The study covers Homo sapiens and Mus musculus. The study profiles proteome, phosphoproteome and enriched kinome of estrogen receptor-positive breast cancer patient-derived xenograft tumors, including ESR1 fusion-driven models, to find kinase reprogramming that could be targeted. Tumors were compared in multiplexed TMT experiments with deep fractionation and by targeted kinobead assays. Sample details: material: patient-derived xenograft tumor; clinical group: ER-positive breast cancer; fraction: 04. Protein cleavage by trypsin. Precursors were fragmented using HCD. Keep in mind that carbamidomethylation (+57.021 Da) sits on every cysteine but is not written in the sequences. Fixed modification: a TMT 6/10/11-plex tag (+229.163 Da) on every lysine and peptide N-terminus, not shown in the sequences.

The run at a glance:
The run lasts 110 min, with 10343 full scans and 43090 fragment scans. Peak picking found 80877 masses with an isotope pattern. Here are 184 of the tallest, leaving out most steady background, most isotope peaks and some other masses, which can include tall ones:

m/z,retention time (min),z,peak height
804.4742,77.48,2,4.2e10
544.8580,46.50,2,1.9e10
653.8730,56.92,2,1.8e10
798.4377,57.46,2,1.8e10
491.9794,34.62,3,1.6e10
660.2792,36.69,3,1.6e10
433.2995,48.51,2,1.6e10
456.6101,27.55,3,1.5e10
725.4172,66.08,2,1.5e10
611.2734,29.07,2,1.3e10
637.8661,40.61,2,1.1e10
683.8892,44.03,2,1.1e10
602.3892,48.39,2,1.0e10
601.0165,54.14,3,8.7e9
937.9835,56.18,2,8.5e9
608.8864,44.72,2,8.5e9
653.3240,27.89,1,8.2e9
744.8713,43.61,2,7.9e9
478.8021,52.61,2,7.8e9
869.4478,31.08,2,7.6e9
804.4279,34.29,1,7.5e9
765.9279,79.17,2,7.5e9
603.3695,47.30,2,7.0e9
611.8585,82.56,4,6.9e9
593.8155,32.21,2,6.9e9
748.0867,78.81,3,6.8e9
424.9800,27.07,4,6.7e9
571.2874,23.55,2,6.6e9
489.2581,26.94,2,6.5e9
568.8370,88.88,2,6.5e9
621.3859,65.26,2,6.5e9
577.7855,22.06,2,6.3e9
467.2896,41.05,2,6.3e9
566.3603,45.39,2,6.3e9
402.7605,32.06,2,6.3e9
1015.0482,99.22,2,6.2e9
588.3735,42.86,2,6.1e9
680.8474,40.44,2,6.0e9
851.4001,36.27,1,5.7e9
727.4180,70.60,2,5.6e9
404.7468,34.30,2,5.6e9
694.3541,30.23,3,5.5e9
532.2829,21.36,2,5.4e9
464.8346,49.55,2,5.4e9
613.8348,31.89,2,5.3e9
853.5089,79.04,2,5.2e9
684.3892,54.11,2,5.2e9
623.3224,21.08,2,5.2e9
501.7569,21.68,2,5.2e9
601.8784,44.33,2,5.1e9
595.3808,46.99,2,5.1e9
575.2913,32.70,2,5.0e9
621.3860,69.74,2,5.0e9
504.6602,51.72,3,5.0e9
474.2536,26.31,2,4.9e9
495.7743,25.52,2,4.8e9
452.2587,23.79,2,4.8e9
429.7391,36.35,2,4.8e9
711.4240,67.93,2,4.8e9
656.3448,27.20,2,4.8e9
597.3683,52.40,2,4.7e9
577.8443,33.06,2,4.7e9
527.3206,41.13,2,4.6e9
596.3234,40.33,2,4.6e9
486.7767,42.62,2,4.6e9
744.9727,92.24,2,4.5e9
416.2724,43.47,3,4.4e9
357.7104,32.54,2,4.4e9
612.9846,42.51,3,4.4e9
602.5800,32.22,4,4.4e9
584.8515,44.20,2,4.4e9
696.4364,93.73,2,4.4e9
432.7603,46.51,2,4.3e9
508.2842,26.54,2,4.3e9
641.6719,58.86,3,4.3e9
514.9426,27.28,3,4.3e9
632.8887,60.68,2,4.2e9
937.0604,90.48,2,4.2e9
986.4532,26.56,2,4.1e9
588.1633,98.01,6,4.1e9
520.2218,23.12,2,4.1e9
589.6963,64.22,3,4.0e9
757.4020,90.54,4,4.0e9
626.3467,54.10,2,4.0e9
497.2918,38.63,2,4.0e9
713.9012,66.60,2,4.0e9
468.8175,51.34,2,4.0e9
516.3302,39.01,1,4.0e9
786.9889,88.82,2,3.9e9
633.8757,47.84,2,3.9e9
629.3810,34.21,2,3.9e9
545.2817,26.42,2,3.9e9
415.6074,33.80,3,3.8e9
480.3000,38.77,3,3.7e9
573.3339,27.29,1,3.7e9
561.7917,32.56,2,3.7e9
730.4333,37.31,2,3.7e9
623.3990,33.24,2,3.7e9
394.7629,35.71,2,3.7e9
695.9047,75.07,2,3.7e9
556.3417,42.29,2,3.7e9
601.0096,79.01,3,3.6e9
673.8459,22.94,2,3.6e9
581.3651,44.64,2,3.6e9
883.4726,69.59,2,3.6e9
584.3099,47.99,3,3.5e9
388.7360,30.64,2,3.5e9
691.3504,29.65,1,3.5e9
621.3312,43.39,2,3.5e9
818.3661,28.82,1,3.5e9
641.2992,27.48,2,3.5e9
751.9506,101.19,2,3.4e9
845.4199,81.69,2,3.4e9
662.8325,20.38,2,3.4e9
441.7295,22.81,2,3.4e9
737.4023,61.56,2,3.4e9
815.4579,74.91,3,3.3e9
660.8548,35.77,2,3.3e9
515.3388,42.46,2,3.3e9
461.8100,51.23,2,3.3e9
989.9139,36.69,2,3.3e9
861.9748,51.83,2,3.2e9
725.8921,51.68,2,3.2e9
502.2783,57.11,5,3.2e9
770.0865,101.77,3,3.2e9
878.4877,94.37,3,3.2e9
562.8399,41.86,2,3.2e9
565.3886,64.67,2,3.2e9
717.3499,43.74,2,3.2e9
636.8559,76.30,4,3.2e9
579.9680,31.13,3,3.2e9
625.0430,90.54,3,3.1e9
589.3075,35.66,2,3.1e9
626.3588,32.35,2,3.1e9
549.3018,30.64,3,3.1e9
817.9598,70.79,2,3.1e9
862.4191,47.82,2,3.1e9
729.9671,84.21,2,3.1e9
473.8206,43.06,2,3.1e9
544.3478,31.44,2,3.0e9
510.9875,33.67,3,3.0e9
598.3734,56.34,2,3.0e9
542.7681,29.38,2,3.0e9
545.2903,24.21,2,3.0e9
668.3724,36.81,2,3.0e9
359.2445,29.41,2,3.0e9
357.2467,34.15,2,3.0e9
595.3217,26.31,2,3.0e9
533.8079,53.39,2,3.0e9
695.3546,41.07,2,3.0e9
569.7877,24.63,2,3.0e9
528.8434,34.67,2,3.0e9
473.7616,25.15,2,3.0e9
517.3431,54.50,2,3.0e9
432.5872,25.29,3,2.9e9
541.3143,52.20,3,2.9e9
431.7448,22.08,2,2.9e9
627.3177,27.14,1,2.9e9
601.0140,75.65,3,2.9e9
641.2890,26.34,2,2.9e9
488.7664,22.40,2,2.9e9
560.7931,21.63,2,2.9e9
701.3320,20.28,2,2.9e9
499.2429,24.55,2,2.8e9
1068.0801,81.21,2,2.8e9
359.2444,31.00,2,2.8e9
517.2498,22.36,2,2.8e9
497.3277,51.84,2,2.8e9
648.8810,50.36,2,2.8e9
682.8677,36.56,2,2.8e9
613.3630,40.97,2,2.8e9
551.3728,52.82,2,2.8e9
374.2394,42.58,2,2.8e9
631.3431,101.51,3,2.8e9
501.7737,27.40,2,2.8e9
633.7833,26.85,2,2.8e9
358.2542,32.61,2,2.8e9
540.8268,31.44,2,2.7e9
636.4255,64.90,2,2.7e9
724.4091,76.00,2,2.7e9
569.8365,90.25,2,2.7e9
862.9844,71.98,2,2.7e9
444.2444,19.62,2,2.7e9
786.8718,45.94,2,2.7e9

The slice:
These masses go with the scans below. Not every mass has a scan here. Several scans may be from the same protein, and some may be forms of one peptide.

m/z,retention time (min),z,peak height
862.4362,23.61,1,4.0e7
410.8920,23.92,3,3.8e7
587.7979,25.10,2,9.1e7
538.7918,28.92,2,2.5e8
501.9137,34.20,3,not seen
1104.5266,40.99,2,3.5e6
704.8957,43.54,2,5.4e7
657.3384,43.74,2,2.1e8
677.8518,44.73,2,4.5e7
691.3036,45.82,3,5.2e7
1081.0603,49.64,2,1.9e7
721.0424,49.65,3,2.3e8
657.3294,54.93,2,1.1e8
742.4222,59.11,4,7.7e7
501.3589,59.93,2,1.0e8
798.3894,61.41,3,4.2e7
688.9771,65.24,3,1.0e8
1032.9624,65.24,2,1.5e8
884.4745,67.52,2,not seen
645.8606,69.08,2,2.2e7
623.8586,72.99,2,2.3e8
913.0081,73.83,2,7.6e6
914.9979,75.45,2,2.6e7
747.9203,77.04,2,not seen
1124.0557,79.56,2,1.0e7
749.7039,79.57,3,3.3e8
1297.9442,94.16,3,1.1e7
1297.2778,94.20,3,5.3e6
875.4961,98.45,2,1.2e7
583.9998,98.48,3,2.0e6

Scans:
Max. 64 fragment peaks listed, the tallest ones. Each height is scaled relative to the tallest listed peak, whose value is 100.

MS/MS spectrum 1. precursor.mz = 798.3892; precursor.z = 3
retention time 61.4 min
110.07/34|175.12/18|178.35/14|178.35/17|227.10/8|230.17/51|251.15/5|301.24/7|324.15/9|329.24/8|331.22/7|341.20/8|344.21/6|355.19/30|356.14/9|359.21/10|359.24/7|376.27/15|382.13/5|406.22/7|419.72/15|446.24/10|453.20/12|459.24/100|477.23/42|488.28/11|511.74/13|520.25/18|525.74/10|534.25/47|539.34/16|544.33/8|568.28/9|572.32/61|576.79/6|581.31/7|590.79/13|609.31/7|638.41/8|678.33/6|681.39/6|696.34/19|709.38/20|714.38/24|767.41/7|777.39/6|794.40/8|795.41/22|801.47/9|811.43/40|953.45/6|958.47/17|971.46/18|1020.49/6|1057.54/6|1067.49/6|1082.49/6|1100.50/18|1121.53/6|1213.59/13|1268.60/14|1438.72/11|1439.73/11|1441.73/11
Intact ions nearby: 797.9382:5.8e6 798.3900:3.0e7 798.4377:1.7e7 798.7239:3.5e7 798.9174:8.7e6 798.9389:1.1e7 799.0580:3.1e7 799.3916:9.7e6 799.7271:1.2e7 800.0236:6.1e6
Interpreted peaks:
459.24 → b_2
572.32 → b_3
230.17 → tag ion
534.25 → b_7^2
477.23 → b_6^2
811.43 → y_7
110.07 → immonium H
355.19 → b_4^2
714.38 → y_6
709.38 → b_4
1100.50 → y_9
175.12 → y_1
971.46 → y_8
419.72 → b_5^2
590.79 → b_8^2
1213.59 → y_10
453.20 → internal PPEE
488.28 → y_4
525.74 → b_7-17^2
324.15 → internal PPE
356.14 → internal PEE
794.40 → y_7-17
544.33 → a_3
227.10 → internal PE
359.24 → y_3
406.22 → y_7^2
344.21 → b_1
953.45 → b_6
1067.49 → b_7
1082.49 → y_9-18
681.39 → a_4
251.15 → internal IH
382.13 → internal HED
First choice: NDIHEDNLLECPPEELAR
Confidence: near certain
Other possibilities: none
Source protein: Helicase-like transcription factor (HLTF, Q14527, Homo sapiens)
Probable co-eluting peptide: ESYSVYVYK (2+), giving y_1 376.27, b_2 446.24, y_2 539.34, b_3 609.31, y_3 638.41, b_4 696.34, b_5 795.41, y_4 801.47, b_6 958.47, b_7 1057.54

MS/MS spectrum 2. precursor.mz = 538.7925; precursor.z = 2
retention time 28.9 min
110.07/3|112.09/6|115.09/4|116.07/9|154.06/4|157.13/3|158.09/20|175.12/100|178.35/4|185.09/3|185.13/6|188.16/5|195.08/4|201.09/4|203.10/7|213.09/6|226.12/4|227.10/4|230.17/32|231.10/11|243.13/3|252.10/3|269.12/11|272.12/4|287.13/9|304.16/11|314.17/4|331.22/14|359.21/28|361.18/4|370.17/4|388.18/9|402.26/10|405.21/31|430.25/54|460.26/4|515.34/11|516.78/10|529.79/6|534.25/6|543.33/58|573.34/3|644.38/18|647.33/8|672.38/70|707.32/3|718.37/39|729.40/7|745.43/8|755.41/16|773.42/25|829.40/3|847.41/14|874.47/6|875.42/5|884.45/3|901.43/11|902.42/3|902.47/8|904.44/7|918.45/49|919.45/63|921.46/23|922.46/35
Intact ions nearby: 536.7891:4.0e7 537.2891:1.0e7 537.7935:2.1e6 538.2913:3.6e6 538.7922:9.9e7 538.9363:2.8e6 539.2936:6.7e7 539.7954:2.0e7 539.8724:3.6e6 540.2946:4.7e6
Interpreted peaks:
175.12 → y_1
672.38 → b_4
543.33 → b_3
430.25 → b_2
718.37 → y_6
230.17 → tag ion
405.21 → y_3
359.21 → b_1
773.42 → b_5
158.09 → y_1-17
644.38 → a_4
755.41 → b_5-18
331.22 → a_1
231.10 → internal ET
515.34 → a_3
304.16 → y_2
402.26 → a_2
287.13 → y_2-17
388.18 → y_3-17
647.33 → y_5
745.43 → a_5
902.47 → b_6
203.10 → internal ET-28
213.09 → internal ET-18
874.47 → a_6
112.09 → immonium R-17
529.79 → p-18^2
534.25 → y_4
185.13 → internal AL
314.17 → internal ALE
243.13 → internal LE
884.45 → b_6-18
157.13 → internal AL-28
First choice: EALETER
Confidence: near certain
Other possibilities: none
Source protein: Tyrosine--tRNA ligase, mitochondrial (YARS2, Q9Y2Z4, Homo sapiens)

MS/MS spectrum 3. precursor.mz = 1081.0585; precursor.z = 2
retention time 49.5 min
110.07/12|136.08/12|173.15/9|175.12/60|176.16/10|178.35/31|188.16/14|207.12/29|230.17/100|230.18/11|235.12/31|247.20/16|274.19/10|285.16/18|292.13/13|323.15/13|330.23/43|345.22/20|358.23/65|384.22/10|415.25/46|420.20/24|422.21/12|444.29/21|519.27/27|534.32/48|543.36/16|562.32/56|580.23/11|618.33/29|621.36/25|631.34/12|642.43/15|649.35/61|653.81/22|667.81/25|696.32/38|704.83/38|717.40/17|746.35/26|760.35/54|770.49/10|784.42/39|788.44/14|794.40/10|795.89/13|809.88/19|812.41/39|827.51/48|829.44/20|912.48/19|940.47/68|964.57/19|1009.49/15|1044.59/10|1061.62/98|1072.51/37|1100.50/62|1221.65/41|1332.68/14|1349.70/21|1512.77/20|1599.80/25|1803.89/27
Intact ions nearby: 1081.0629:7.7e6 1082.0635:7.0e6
Interpreted peaks:
230.17 → tag ion
1061.62 → y_10
940.47 → b_6
358.23 → b_1
1100.50 → b_7
649.35 → b_4
175.12 → y_1
562.32 → b_3
760.35 → b_11^2
534.32 → a_3
827.51 → y_8
415.25 → b_2
330.23 → a_1
1221.65 → y_11
812.41 → b_5
784.42 → a_5
696.32 → b_10^2
1072.51 → a_7
235.12 → internal PH
207.12 → internal PH-28
618.33 → internal PHGQVV
1803.89 → y_16
519.27 → internal PHGQV
1599.80 → y_14
667.81 → b_9^2
621.36 → a_4
420.20 → internal PHGQ
444.29 → y_4
1349.70 → y_12
1512.77 → y_13
345.22 → y_3
809.88 → b_12^2
912.48 → a_6
964.57 → y_9
285.16 → internal GQV
543.36 → y_5
642.43 → y_6
1332.68 → y_12-17
323.15 → internal HGQ
292.13 → internal YQ
631.34 → b_4-18
110.07 → immonium H
422.21 → internal HGQV
136.08 → immonium Y
1044.59 → y_10-17
794.40 → b_5-18
770.49 → y_7
274.19 → y_2
384.22 → internal GQVV
First choice: QGFSYQCPHGQVVVAVR
Confidence: near certain
Other possibilities: none
Source protein: Dermatopontin (Dpt, Q9QZZ6, Mus musculus)

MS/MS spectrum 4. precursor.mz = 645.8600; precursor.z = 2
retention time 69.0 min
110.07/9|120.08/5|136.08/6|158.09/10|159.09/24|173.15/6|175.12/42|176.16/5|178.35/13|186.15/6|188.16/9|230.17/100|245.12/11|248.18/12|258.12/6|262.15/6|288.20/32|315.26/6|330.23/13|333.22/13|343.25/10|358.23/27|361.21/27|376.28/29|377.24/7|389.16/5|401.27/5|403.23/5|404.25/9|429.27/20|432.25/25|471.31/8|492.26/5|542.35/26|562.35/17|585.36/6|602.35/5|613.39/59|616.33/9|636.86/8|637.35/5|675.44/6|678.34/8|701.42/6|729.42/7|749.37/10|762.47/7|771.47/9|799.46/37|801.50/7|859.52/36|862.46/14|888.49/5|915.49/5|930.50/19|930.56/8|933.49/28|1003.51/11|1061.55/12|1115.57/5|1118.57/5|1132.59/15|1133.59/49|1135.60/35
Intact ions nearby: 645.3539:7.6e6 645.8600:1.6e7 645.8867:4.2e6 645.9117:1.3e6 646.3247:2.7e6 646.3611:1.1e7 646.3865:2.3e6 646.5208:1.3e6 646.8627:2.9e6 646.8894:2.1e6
Interpreted peaks:
230.17 → tag ion
613.39 → b_4
175.12 → y_1
799.46 → b_5
933.49 → y_8
358.23 → b_1
542.35 → b_3
159.09 → immonium W
429.27 → b_2
930.50 → b_6
862.46 → y_7
330.23 → a_1
245.12 → y_2-17
749.37 → y_6
158.09 → y_1-17
771.47 → a_5
636.86 → p-18^2
678.34 → y_5
262.15 → y_2
401.27 → a_2
637.35 → p-17^2
389.16 → internal AWM
915.49 → y_8-18
492.26 → y_4
First choice: QALAWMVSR
Confidence: near certain
Other possibilities: none
Source protein: Helicase-like transcription factor (HLTF, Q14527, Homo sapiens)

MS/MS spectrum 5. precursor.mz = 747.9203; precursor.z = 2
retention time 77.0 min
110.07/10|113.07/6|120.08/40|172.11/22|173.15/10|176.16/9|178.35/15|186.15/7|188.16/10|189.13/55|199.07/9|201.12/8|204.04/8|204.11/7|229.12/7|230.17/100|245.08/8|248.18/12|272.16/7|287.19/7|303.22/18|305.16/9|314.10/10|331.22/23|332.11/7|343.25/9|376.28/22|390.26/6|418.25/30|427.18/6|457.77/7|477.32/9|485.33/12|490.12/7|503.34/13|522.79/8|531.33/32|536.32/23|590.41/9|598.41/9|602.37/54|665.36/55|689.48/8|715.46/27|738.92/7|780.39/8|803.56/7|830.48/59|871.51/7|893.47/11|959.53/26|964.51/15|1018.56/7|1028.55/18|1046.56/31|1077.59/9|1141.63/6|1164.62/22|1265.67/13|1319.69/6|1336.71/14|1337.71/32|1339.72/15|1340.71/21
Interpreted peaks: none made
First choice: no reliable match

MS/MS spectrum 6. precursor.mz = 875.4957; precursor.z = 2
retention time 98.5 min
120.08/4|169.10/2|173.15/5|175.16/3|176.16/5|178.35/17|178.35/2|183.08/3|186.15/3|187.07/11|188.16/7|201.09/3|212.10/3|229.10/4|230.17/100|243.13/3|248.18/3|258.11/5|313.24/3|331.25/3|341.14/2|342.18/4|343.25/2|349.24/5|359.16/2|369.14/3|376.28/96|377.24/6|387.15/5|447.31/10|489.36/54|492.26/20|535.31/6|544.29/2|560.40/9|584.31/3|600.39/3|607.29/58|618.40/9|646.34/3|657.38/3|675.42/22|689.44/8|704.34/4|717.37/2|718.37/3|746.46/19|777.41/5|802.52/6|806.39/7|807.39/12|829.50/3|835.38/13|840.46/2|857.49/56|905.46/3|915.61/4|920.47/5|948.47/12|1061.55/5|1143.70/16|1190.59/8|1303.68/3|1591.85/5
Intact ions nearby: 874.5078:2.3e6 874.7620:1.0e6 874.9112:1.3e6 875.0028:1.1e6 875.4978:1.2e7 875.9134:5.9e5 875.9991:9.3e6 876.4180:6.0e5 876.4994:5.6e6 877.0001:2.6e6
Interpreted peaks:
230.17 → tag ion
376.28 → y_1
607.29 → b_3
492.26 → b_2
1143.70 → y_8
835.38 → b_5
807.39 → a_5
948.47 → b_6
447.31 → y_2
560.40 → y_3
1190.59 → b_8
689.44 → y_4
377.24 → b_1
802.52 → y_5
920.47 → a_6
1061.55 → b_7
349.24 → a_1
915.61 → y_6
342.18 → internal PML
704.34 → b_4
120.08 → immonium F
584.31 → internal PMLLE
1303.68 → b_9
First choice: FDDPMLLELAK
Confidence: near certain
Other possibilities: none
Source protein: 116 kDa U5 small nuclear ribonucleoprotein component (EFTUD2, Q15029, Homo sapiens)

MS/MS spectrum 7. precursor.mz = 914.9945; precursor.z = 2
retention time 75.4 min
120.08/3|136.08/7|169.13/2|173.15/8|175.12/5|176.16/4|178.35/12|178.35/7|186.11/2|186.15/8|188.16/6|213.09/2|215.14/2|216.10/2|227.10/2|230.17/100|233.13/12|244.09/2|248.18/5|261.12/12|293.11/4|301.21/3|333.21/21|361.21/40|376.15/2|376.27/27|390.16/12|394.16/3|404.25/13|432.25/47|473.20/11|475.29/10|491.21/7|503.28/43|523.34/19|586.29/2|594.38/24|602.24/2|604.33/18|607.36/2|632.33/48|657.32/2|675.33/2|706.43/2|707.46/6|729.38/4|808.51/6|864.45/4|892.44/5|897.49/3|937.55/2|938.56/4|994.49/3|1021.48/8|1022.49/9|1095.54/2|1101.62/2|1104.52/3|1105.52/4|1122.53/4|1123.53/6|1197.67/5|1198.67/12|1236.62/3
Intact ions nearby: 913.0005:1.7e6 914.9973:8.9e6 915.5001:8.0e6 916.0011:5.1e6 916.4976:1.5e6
Interpreted peaks:
230.17 → tag ion
632.33 → b_4
432.25 → b_2
503.28 → b_3
361.21 → b_1
376.27 → y_1
594.38 → y_3
333.21 → a_1
523.34 → y_2
604.33 → a_4
404.25 → a_2
261.12 → internal PY
233.13 → internal PY-28
390.16 → internal EPY
475.29 → a_3
1022.49 → b_7+i
1021.48 → b_7
491.21 → internal PYET
136.08 → immonium Y
808.51 → y_5
707.46 → y_4
1197.67 → y_8
892.44 → b_6
1105.52 → b_8-18+i
1122.53 → b_8
729.38 → b_5
864.45 → a_6
293.11 → internal YE
120.08 → immonium F
1104.52 → b_8-18
394.16 → internal YET
937.55 → y_6
227.10 → internal EP
215.14 → internal TI
376.15 → internal YET-18
675.33 → internal PYETIA
First choice: MAAEPYETIAFK
Confidence: near certain
Other possibilities: none
Source protein: Splicing factor 3A subunit 2 (SF3A2, Q15428, Homo sapiens)

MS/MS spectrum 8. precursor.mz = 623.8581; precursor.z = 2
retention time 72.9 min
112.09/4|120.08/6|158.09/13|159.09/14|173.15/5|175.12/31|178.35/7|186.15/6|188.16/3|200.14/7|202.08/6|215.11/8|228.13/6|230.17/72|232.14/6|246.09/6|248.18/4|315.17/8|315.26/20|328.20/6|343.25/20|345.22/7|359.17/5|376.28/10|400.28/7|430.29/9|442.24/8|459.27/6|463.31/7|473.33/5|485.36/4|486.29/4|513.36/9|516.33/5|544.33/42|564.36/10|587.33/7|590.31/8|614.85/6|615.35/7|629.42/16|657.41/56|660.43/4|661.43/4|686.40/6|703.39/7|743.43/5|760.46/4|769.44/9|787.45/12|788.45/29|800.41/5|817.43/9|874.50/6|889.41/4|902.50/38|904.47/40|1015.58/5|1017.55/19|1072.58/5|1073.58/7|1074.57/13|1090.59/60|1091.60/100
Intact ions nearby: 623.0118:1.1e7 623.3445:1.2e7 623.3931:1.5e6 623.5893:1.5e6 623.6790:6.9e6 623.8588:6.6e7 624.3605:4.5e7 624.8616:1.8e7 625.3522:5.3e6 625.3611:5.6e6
Interpreted peaks:
230.17 → tag ion
657.41 → b_4
544.33 → b_3
904.47 → y_8
902.50 → b_6
175.12 → y_1
788.45 → b_5
343.25 → b_1
315.26 → a_1
629.42 → a_4
158.09 → y_1-17
430.29 → b_2
817.43 → y_7
215.11 → y_2-17
315.17 → internal SNL
590.31 → y_5
442.24 → y_4-17
345.22 → y_3
615.35 → p-17^2
703.39 → y_6
200.14 → internal NL-28
874.50 → a_6
232.14 → y_2
246.09 → internal MN
202.08 → internal SN
459.27 → y_4
328.20 → y_3-17
228.13 → internal NL
614.85 → p-18^2
359.17 → internal NLM
1015.58 → b_7
516.33 → a_3
800.41 → y_7-17
760.46 → a_5
112.09 → immonium R-17
First choice: LSNLMNLGR
Confidence: near certain
Other possibilities: none
Source protein: Actin filament-associated protein 1-like 2 (AFAP1L2, Q8N4X5, Homo sapiens)

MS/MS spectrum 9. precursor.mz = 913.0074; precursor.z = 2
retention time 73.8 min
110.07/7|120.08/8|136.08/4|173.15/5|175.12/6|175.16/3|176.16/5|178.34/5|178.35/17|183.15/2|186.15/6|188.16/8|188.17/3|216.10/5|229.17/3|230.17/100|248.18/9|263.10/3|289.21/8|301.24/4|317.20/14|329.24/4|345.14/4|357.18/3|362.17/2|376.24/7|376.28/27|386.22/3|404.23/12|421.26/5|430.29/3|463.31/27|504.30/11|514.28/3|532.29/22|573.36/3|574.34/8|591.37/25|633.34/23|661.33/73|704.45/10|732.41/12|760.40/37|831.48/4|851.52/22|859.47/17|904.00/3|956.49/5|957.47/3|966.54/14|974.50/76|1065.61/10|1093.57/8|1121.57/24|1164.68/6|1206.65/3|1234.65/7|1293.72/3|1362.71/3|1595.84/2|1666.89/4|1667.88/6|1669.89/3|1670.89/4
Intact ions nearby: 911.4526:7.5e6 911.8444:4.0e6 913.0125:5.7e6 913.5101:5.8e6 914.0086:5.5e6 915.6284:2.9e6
Interpreted peaks: none made
First choice: no peptide assigned

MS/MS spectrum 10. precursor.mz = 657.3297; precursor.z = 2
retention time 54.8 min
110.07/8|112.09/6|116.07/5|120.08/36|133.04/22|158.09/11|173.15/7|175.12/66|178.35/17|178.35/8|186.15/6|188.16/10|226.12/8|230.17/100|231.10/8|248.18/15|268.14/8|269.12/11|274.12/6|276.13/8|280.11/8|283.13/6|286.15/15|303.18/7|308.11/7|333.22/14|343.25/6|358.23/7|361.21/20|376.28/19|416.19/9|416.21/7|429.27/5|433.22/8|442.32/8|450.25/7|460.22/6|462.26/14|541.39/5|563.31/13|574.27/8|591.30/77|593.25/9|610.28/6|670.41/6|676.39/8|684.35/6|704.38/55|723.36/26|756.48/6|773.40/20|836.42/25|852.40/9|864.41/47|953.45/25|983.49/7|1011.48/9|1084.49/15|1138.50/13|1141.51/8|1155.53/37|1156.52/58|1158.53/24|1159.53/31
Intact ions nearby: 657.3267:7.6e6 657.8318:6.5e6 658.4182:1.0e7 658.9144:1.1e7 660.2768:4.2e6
Interpreted peaks:
230.17 → tag ion
591.30 → b_3
175.12 → y_1
704.38 → b_4
864.41 → b_5
120.08 → immonium F
723.36 → y_5
836.42 → a_5
953.45 → y_7
133.04 → immonium C(cam)
361.21 → b_1
286.15 → y_2-17
333.22 → a_1
462.26 → b_2
563.31 → a_3
158.09 → y_1-17
852.40 → y_6
593.25 → y_4-17
1011.48 → b_6
676.39 → a_4
280.11 → internal CF-28
276.13 → internal FQ
231.10 → internal TE
433.22 → y_3-17
983.49 → a_6
308.11 → internal CF
450.25 → y_3
303.18 → y_2
112.09 → immonium R-17
610.28 → y_4
274.12 → internal LC
First choice: MTELCFQR
Confidence: near certain
Other possibilities: none
Source protein: Mitochondrial import inner membrane translocase subunit Tim10 B (TIMM10B, Q9Y5J6, Homo sapiens)

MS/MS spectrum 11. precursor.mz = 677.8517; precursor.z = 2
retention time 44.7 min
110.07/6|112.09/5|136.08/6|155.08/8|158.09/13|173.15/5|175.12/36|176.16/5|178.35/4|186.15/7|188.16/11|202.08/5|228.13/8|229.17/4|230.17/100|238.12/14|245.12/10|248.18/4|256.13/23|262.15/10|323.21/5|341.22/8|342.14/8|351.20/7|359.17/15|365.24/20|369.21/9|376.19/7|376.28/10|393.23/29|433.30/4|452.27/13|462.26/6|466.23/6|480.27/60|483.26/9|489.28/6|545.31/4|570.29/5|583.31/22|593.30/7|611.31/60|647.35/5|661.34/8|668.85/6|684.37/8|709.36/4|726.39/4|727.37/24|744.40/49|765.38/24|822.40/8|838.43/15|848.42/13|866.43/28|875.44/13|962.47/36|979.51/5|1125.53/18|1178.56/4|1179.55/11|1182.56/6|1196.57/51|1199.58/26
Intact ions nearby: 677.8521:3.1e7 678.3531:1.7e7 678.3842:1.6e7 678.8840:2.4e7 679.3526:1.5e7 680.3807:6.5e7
Interpreted peaks:
230.17 → tag ion
611.31 → b_3
480.27 → b_2
744.40 → y_7
175.12 → y_1
962.47 → y_9
393.23 → b_1
866.43 → b_6
727.37 → y_7-17
765.38 → b_5
256.13 → internal PGT
583.31 → a_3
365.24 → a_1
838.43 → a_6
359.17 → y_3-17
238.12 → internal PGT-18
452.27 → a_2
158.09 → y_1-17
875.44 → y_8
848.42 → b_6-18
262.15 → y_2
245.12 → y_2-17
483.26 → internal PGTLN
369.21 → internal PGTL
155.08 → internal PG
228.13 → internal LN
593.30 → b_3-18
376.19 → y_3
462.26 → b_2-18
668.85 → p-18^2
136.08 → immonium Y
489.28 → y_4
112.09 → immonium R-17
647.35 → y_6
202.08 → internal NS
570.29 → internal PGTLNS
979.51 → b_7
726.39 → y_7-18
First choice: YSMPGTLNSR
Confidence: near certain
Other possibilities: none
Source protein: PDZ and LIM domain protein 2 (Pdlim2, Q8R1G6, Mus musculus)

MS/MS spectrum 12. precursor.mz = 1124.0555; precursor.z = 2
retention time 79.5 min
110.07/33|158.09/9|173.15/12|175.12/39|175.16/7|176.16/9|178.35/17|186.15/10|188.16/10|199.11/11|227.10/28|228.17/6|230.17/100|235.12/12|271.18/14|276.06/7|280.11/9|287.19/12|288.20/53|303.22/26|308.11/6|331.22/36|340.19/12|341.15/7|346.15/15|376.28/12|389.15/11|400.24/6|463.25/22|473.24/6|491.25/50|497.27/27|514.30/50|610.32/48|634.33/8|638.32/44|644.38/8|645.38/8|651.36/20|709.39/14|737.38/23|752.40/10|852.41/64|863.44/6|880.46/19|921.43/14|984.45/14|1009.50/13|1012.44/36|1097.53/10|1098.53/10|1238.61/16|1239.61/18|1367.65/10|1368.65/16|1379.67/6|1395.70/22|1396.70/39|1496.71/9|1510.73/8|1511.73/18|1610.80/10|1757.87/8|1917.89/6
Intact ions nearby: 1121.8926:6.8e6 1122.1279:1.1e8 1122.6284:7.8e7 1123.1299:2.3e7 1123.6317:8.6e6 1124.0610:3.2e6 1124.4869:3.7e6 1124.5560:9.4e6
Interpreted peaks:
230.17 → tag ion
852.41 → b_5
288.20 → y_2
491.25 → b_2
514.30 → y_4
610.32 → a_3
638.32 → b_3
175.12 → y_1
1012.44 → b_6
331.22 → b_1
110.07 → immonium H
227.10 → internal PE
497.27 → y_4-17
303.22 → a_1
737.38 → b_4
1395.70 → y_11
463.25 → a_2
651.36 → y_5
880.46 → y_7
1239.61 → b_8+i
1238.61 → b_8
984.45 → a_6
271.18 → y_2-17
709.39 → a_4
1009.50 → y_8
235.12 → internal HP
340.19 → internal PEI
199.11 → internal PE-28
389.15 → internal DCL
752.40 → y_6
1367.65 → b_9
280.11 → internal CF-28
158.09 → y_1-17
1510.73 → y_12
634.33 → y_5-17
276.06 → internal DC
473.24 → b_2-18
863.44 → y_7-17
308.11 → internal CF
First choice: TCFVDCLIEQTHPEIR
Confidence: near certain
Other possibilities: none
Source protein: 116 kDa U5 small nuclear ribonucleoprotein component (EFTUD2, Q15029, Homo sapiens)

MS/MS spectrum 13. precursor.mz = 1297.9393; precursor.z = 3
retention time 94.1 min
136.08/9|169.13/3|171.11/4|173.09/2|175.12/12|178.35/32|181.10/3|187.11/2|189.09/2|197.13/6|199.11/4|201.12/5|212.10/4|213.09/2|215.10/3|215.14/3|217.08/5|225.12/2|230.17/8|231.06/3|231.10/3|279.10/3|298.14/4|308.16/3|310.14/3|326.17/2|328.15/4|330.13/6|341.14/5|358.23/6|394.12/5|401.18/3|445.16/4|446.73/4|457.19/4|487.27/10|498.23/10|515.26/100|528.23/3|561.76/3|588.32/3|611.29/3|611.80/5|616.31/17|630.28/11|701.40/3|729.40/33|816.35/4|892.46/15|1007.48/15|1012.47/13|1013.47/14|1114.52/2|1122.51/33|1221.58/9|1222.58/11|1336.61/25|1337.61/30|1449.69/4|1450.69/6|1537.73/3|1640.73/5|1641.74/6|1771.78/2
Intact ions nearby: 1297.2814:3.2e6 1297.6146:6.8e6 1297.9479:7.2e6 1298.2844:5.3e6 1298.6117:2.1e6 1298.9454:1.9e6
Interpreted peaks:
515.26 → y_4
729.40 → b_4
1122.51 → b_7
1337.61 → b_9+i
1336.61 → b_9
616.31 → b_3
1007.48 → b_6
892.46 → b_5
1013.47 → y_9+i
1012.47 → y_9
175.12 → y_1
630.28 → y_5
1222.58 → b_8+i
487.27 → b_2
498.23 → y_4-17
136.08 → immonium Y
1221.58 → b_8
230.17 → tag ion
1641.74 → y_15+i
1450.69 → b_10+i
197.13 → internal PV
330.13 → internal DDV
358.23 → b_1
201.12 → internal LS
1640.73 → y_15
217.08 → internal SE
394.12 → internal YDD
341.14 → internal PNE
199.11 → internal PT
816.35 → y_7
445.16 → internal DDVD
1449.69 → b_10
212.10 → internal PN
171.11 → internal AV
457.19 → internal EPTE
328.15 → internal EPT
701.40 → a_4
169.13 → internal PV-28
181.10 → internal PT-18
231.06 → internal DD
279.10 → internal YD
588.32 → a_3
215.10 → internal DV
231.10 → internal TE
528.23 → internal PTEEA
310.14 → internal EPT-18
401.18 → y_3-17
308.16 → internal VEP-18
215.14 → internal LT
173.09 → internal TA
187.11 → internal DV-28
326.17 → internal VEP
189.09 → internal SE-28
213.09 → internal DP
First choice: QEELYDDVDLSELTAAVEPTEEATPVADDPNER selected as M+2
Confidence: near certain
Other possibilities: none
Source protein: Actin filament-associated protein 1-like 2 (AFAP1L2, Q8N4X5, Homo sapiens)

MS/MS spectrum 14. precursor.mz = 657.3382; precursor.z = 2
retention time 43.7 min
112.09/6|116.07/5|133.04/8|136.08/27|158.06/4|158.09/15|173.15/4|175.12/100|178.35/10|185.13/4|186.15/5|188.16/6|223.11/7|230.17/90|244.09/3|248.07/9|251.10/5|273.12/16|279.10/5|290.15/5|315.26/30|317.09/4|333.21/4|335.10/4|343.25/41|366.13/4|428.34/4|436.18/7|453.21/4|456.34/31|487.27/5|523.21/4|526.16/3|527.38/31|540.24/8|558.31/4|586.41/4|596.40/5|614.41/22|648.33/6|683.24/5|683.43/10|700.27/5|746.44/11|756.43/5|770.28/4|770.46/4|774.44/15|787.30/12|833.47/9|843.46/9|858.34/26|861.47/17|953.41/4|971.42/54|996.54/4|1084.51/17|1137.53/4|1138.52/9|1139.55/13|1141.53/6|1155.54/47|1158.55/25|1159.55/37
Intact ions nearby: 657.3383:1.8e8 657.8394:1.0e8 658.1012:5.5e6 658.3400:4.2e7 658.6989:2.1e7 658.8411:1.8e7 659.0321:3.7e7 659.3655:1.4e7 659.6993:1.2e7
Interpreted peaks:
175.12 → y_1
230.17 → tag ion
971.42 → y_8
343.25 → b_1
527.38 → b_3
456.34 → b_2
315.26 → a_1
136.08 → immonium Y
858.34 → y_7
614.41 → b_4
861.47 → b_6
273.12 → y_2-17
774.44 → b_5
158.09 → y_1-17
1139.55 → b_8
787.30 → y_6
746.44 → a_5
843.46 → b_6-18
248.07 → internal SC
833.47 → a_6
133.04 → immonium C(cam)
540.24 → y_4
436.18 → y_3-17
223.11 → internal SY-28
648.33 → p-18^2
112.09 → immonium R-17
700.27 → y_5
756.43 → b_5-18
596.40 → b_4-18
251.10 → internal SY
290.15 → y_2
279.10 → internal YD
683.24 → y_5-17
185.13 → internal LA
453.21 → y_3
335.10 → internal SCS
523.21 → y_4-17
366.13 → internal SYD
586.41 → a_4
770.28 → y_6-17
317.09 → internal SCS-18
428.34 → a_2
953.41 → y_8-18
526.16 → internal CSYD
First choice: ILASCSYDR
Confidence: near certain
Other possibilities: none
Source protein: Protein SEC13 homolog (SEC13, P55735, Homo sapiens)

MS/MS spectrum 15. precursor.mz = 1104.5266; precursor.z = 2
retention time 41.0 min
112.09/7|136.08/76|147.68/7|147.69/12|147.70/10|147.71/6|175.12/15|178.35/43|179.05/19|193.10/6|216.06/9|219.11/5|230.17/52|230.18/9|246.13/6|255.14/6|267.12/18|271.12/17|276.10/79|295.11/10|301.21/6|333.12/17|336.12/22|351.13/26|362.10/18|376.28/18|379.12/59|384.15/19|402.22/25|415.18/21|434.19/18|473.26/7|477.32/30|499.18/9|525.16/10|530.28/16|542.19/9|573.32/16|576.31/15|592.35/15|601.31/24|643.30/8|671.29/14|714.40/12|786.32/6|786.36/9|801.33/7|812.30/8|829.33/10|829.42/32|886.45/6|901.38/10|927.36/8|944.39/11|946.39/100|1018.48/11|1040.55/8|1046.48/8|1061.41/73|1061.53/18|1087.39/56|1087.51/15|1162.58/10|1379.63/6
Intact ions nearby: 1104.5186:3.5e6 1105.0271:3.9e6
Interpreted peaks:
230.17 → tag ion
829.42 → b_7
477.32 → y_2
402.22 → b_2
601.31 → b_5
376.28 → y_1
530.28 → b_4
573.32 → a_5
592.35 → y_3
714.40 → b_6
1018.48 → a_9
1162.58 → y_8
1046.48 → b_9
473.26 → b_3
1379.63 → y_10
886.45 → b_8
First choice: GDAGALDGCPTQEDDTK
Confidence: near certain
Other possibilities: none
Source protein: AHNAK nucleoprotein 2 (Ahnak2, A0A7N9VR94, Mus musculus)

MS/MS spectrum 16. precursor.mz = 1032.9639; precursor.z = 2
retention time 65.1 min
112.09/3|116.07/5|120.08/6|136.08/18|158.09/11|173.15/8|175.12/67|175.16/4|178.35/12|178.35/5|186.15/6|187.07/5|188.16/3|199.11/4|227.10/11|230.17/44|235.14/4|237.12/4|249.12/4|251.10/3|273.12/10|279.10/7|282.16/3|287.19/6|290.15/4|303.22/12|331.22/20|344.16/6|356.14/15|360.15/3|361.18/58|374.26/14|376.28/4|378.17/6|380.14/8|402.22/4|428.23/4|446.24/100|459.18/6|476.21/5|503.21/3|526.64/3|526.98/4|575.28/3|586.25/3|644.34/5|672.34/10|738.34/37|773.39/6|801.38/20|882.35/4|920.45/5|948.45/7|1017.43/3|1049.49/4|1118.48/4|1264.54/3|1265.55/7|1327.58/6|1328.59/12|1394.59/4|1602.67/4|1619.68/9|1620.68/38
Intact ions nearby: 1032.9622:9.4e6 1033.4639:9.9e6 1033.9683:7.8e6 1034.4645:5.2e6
Interpreted peaks:
446.24 → b_2
175.12 → y_1
361.18 → y_3
230.17 → tag ion
738.34 → y_6
801.38 → b_5
331.22 → b_1
136.08 → immonium Y
356.14 → internal PEE
303.22 → a_1
227.10 → internal PE
158.09 → y_1-17
672.34 → b_4
273.12 → y_2-17
1619.68 → y_13
380.14 → internal TYD
948.45 → b_6
279.10 → internal YD
1327.58 → b_9
459.18 → y_4-17
120.08 → immonium F
773.39 → a_5
378.17 → internal EFT
344.16 → y_3-17
644.34 → a_4
920.45 → a_6
476.21 → y_4
187.07 → internal DA
290.15 → y_2
428.23 → b_2-18
199.11 → internal PE-28
249.12 → internal FT
1049.49 → b_7
503.21 → internal PEEF
1264.54 → y_10
251.10 → internal YD-28
575.28 → y_5
112.09 → immonium R-17
360.15 → internal EFT-18
First choice: TDPEEFTYDYVDADR
Confidence: near certain
Other possibilities: none
Source protein: Actin filament-associated protein 1-like 2 (AFAP1L2, Q8N4X5, Homo sapiens)

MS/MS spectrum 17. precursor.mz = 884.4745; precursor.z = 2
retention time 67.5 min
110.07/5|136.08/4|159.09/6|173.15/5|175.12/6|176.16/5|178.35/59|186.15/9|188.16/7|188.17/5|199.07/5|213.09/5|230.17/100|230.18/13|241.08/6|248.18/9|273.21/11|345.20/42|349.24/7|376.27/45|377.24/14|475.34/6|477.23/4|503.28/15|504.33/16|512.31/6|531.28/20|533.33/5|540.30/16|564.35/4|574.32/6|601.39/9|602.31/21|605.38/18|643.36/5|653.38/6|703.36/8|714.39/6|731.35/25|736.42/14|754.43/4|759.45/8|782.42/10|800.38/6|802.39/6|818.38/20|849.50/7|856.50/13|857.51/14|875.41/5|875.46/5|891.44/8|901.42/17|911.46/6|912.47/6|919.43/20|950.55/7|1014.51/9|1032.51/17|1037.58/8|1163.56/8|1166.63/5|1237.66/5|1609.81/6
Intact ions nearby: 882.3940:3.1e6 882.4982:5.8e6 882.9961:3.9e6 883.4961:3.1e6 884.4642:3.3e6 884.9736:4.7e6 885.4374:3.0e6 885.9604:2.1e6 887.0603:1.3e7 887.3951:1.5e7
Interpreted peaks:
230.17 → tag ion
376.27 → y_1
345.20 → b_1
731.35 → b_4
602.31 → b_3
818.38 → b_5
531.28 → b_2
919.43 → b_6
605.38 → y_3
1032.51 → b_7
901.42 → b_6-18
504.33 → y_2
503.28 → a_2
736.42 → y_4
1014.51 → b_7-18
1163.56 → b_8
891.44 → a_6
1037.58 → y_7
703.36 → a_4
849.50 → y_5
950.55 → y_6
159.09 → immonium W
800.38 → b_5-18
574.32 → a_3
1237.66 → y_9
875.46 → p-18^2
1166.63 → y_8
First choice: DWAESTLMTQK
Confidence: very likely
Other possibilities: none
Source protein: Coagulation factor X (F10, P00742, Homo sapiens)

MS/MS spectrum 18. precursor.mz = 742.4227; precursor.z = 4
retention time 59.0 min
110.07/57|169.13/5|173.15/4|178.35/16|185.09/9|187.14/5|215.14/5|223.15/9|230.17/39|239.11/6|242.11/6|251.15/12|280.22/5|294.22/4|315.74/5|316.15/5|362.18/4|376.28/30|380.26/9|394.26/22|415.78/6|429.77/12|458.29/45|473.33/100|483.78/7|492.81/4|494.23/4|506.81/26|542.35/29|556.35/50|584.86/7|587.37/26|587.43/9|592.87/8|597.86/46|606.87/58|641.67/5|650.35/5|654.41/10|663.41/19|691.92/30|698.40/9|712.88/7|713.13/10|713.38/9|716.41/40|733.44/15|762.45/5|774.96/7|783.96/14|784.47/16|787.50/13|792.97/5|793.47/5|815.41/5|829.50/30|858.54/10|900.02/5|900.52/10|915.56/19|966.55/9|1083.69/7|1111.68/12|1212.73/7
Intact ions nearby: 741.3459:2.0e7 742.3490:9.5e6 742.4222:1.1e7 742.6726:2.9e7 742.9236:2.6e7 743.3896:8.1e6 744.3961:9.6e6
Interpreted peaks:
473.33 → y_2
606.87 → b_8^2
110.07 → immonium H
556.35 → b_7^2
597.86 → b_8-18^2
458.29 → b_5^2
716.41 → y_4
230.17 → tag ion
376.28 → y_1
691.92 → b_10^2
829.50 → y_5
587.37 → y_3
506.81 → b_6^2
394.26 → b_3^2
663.41 → b_9^2
915.56 → b_5
784.47 → b_12-18^2+i
733.44 → b_11-18^2
783.96 → b_12-18^2
787.50 → b_3
429.77 → b_4^2
251.15 → internal HL
1111.68 → b_7
900.52 → b_14^2+i
858.54 → b_4
654.41 → b_9-18^2
223.15 → internal HL-28
698.40 → y_4-18
587.43 → b_1
966.55 → y_6
483.78 → y_6^2
1083.69 → a_7
1212.73 → b_8
239.11 → internal TH
187.14 → internal TL-28
793.47 → b_12^2+i
900.02 → b_14^2
316.15 → internal TVD
215.14 → internal TL
792.97 → b_12^2
294.22 → b_1^2
494.23 → internal HLEN
First choice: KAEAGPVTLGTTVDTTHLENPK
Confidence: near certain
Other possibilities: none
Source protein: a variant or close relative of Actin filament-associated protein 1-like 2 (AFAP1L2, Q8N4X5, Homo sapiens)

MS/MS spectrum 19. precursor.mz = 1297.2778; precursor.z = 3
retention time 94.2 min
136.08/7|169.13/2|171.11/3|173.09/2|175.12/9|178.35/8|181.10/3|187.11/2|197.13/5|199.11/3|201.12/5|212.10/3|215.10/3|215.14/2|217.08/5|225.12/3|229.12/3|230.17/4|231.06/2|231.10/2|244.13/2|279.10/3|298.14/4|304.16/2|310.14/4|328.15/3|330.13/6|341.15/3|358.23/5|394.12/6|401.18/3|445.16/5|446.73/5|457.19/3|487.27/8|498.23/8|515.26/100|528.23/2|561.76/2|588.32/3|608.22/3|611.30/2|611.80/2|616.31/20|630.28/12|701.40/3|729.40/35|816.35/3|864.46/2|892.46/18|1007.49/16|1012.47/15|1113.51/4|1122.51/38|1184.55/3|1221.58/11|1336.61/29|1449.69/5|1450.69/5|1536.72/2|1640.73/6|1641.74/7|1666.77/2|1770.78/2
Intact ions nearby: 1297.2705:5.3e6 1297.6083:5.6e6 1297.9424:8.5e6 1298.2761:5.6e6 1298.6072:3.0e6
Interpreted peaks:
515.26 → y_4
1122.51 → b_7
729.40 → b_4
1336.61 → b_9
616.31 → b_3
892.46 → b_5
1007.49 → b_6
1012.47 → y_9
630.28 → y_5
1221.58 → b_8
175.12 → y_1
498.23 → y_4-17
487.27 → b_2
1641.74 → y_15+i
136.08 → immonium Y
394.12 → internal YDD
330.13 → internal DDV
1640.73 → y_15
1450.69 → b_10+i
445.16 → internal DDVD
358.23 → b_1
1449.69 → b_10
217.08 → internal SE
197.13 → internal PV
201.12 → internal LS
310.14 → internal EPT-18
230.17 → tag ion
1113.51 → y_10
212.10 → internal PN
457.19 → internal EPTE
341.15 → internal PNE
199.11 → internal PT
701.40 → a_4
181.10 → internal PT-18
279.10 → internal YD
1184.55 → y_11
588.32 → a_3
171.11 → internal AV
215.10 → internal DV
401.18 → y_3-17
229.12 → internal DL
328.15 → internal EPT
816.35 → y_7
1536.72 → b_11
244.13 → internal TAA
173.09 → internal TA
528.23 → internal PTEEA
169.13 → internal PV-28
231.06 → internal DD
304.16 → y_2
231.10 → internal TE
215.14 → internal LT
864.46 → a_5
187.11 → internal DV-28
First choice: QEELYDDVDLSELTAAVEPTEEATPVADDPNER
Confidence: near certain
Other possibilities: none
Source protein: Actin filament-associated protein 1-like 2 (AFAP1L2, Q8N4X5, Homo sapiens)

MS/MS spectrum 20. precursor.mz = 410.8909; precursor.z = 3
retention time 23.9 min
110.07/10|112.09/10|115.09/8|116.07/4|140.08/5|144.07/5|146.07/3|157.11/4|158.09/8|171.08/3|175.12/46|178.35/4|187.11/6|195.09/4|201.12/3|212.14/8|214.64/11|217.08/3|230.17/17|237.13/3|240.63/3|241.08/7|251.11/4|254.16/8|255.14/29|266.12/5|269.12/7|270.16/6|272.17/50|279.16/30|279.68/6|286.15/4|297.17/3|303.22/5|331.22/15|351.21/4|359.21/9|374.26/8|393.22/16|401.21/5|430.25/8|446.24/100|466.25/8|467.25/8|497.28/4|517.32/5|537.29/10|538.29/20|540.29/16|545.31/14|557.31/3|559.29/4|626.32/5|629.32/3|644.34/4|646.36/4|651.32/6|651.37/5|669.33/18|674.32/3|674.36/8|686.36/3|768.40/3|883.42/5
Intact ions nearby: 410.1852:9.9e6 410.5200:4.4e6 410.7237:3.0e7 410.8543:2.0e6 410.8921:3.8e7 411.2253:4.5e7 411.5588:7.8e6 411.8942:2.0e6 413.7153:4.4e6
Interpreted peaks:
446.24 → b_2
272.17 → y_2
175.12 → y_1
279.16 → y_4^2
255.14 → y_2-17
669.33 → y_5-17
230.17 → tag ion
540.29 → y_4-17
393.22 → y_6^2
331.22 → b_1
545.31 → b_3
214.64 → y_3^2
112.09 → immonium R-17
158.09 → y_1-17
254.16 → y_2-18
674.36 → b_4
270.16 → y_4-18^2
517.32 → a_3
883.42 → y_7-17
303.22 → a_1
646.36 → a_4
286.15 → internal ER
157.11 → y_1-18
557.31 → y_4
768.40 → y_6-17
686.36 → y_5
First choice: TDVEERPR
Confidence: near certain
Other possibilities: none
Source protein: Helicase-like transcription factor (HLTF, Q14527, Homo sapiens)

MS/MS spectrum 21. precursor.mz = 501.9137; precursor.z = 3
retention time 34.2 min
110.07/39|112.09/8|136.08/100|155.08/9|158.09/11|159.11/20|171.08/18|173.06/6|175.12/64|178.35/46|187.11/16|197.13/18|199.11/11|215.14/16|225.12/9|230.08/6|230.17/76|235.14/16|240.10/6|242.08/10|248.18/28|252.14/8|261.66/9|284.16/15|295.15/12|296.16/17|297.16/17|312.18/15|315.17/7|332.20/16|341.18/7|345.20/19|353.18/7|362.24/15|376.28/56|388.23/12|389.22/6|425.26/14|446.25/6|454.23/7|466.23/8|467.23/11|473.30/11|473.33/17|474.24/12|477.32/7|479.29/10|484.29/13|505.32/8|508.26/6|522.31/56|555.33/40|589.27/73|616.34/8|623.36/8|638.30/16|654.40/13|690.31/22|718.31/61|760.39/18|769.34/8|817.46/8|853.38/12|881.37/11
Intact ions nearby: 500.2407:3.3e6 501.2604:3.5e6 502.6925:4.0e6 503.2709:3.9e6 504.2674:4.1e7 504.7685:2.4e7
Interpreted peaks:
136.08 → immonium Y
230.17 → tag ion
589.27 → b_3
175.12 → y_1
718.31 → b_4
522.31 → y_4
110.07 → immonium H
690.31 → a_4
345.20 → b_1
312.18 → y_2
425.26 → y_3
295.15 → y_2-17
474.24 → b_2
853.38 → a_5
158.09 → y_1-17
199.11 → internal TP
881.37 → b_5
261.66 → y_4^2
112.09 → immonium R-17
623.36 → y_5
446.25 → a_2
First choice: DEDEYTPLHR
Confidence: near certain
Other possibilities: none
Source protein: Ankyrin repeat domain-containing protein 49 (ANKRD49, Q8WVL7, Homo sapiens)

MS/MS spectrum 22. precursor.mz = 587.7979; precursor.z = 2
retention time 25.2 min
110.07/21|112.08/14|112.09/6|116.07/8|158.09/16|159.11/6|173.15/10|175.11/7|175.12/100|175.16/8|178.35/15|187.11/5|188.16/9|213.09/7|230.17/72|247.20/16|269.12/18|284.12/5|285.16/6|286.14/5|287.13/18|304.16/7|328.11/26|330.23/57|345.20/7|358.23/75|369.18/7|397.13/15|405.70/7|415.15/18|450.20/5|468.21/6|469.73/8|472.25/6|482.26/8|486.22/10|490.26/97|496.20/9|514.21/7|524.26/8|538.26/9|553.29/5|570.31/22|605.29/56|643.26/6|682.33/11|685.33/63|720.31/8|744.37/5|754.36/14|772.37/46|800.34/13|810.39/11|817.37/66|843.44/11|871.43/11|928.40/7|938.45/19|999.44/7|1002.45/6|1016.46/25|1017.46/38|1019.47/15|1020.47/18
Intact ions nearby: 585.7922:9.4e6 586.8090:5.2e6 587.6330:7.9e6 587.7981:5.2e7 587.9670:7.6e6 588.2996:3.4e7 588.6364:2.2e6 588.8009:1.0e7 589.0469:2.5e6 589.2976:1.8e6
Interpreted peaks:
175.12 → y_1
490.26 → y_4
358.23 → b_1
230.17 → tag ion
817.37 → y_7
685.33 → b_4
330.23 → a_1
605.29 → y_5
772.37 → b_5
328.11 → internal PDD
570.31 → b_3
287.13 → y_2-17
415.15 → internal PDDS
158.09 → y_1-17
754.36 → b_5-18
800.34 → y_7-17
871.43 → b_6
843.44 → a_6
720.31 → y_6
213.09 → internal PD
304.16 → y_2
514.21 → internal PDDSV
112.09 → immonium R-17
472.25 → y_4-18
643.26 → internal PDDSVE
159.11 → internal SV-28
744.37 → a_5
187.11 → internal SV
First choice: QPDDSVER
Confidence: near certain
Other possibilities: none
Source protein: Tyrosine--tRNA ligase, mitochondrial (YARS2, Q9Y2Z4, Homo sapiens)

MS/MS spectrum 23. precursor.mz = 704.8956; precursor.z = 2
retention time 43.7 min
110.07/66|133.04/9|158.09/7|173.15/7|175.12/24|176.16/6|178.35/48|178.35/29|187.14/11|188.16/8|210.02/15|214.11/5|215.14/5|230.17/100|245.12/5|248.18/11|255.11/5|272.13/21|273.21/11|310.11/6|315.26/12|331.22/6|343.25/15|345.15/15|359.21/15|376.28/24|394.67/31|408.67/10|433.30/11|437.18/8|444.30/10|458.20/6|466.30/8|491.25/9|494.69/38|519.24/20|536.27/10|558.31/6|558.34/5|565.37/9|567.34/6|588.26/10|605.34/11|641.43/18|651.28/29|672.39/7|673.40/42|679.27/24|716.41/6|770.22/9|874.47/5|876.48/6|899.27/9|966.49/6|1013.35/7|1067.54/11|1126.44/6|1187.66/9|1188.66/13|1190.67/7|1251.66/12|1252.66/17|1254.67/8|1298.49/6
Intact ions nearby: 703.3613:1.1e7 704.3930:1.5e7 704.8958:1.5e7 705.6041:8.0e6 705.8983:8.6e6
Interpreted peaks:
230.17 → tag ion
376.28 → y_1
343.25 → b_1
315.26 → a_1
433.30 → y_2
444.30 → b_2
716.41 → b_5
First choice: LTASNMEGK
Confidence: very likely
Other possibilities: none
Source protein: Fibronectin type III domain-containing protein 3B (Fndc3b, Q6NWW9, Mus musculus)

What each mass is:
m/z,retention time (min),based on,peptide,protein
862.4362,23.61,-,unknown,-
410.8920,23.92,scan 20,TDVEERPR,HLTF
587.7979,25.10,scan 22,QPDDSVER,YARS2
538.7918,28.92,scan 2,EALETER,YARS2
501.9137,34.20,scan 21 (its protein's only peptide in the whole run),DEDEYTPLHR,ANKRD49 (rests on one peptide)
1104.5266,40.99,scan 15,GDAGALDGCPTQEDDTK,Ahnak2
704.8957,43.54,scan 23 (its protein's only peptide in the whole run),LTASNMEGK,Fndc3b (rests on one peptide)
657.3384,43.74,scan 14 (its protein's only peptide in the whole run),ILASCSYDR,SEC13 (rests on one peptide)
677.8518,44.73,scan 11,YSMPGTLNSR,Pdlim2
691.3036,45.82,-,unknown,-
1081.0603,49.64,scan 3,QGFSYQCPHGQVVVAVR,Dpt
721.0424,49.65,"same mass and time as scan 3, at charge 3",QGFSYQCPHGQVVVAVR,Dpt
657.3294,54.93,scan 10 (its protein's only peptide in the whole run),MTELCFQR,TIMM10B (rests on one peptide)
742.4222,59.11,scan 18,KAEAGPVTLGTTVDTTHLENPK,a variant or close relative of AFAP1L2
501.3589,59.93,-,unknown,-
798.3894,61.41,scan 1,NDIHEDNLLECPPEELAR,HLTF
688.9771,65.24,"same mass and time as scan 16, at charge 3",TDPEEFTYDYVDADR,AFAP1L2
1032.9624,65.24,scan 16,TDPEEFTYDYVDADR,AFAP1L2
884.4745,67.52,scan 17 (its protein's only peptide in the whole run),DWAESTLMTQK,F10 (rests on one peptide)
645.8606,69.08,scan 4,QALAWMVSR,HLTF
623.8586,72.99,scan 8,LSNLMNLGR,AFAP1L2
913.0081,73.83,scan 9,unknown,-
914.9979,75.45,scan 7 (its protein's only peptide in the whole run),MAAEPYETIAFK,SF3A2 (rests on one peptide)
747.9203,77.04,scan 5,unknown,-
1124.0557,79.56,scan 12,TCFVDCLIEQTHPEIR,EFTUD2
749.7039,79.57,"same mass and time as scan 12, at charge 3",TCFVDCLIEQTHPEIR,EFTUD2
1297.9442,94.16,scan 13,QEELYDDVDLSELTAAVEPTEEATPVADDPNER selected as M+2,AFAP1L2
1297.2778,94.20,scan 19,QEELYDDVDLSELTAAVEPTEEATPVADDPNER,AFAP1L2
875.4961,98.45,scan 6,FDDPMLLELAK,EFTUD2
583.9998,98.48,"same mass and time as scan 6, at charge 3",FDDPMLLELAK,EFTUD2

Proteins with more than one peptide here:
- Scans 1, 4 and 20: 3 peptides of Helicase-like transcription factor (HLTF, Q14527, Homo sapiens). These scans cover residues 246-254, 469-476 and 802-819 of its 1009 residues.
- Scans 2 and 22: 2 peptides of Tyrosine--tRNA ligase, mitochondrial (YARS2, Q9Y2Z4, Homo sapiens). These scans cover residues 130-136 and 309-316 of its 477 residues.
- Scans 6 and 12: 2 peptides of 116 kDa U5 small nuclear ribonucleoprotein component (EFTUD2, Q15029, Homo sapiens). These scans cover residues 143-158 and 953-963 of its 972 residues.
- Scans 8, 13, 16, 18 and 19: 4 peptides of Actin filament-associated protein 1-like 2 (AFAP1L2, Q8N4X5, Homo sapiens) or of its close relatives.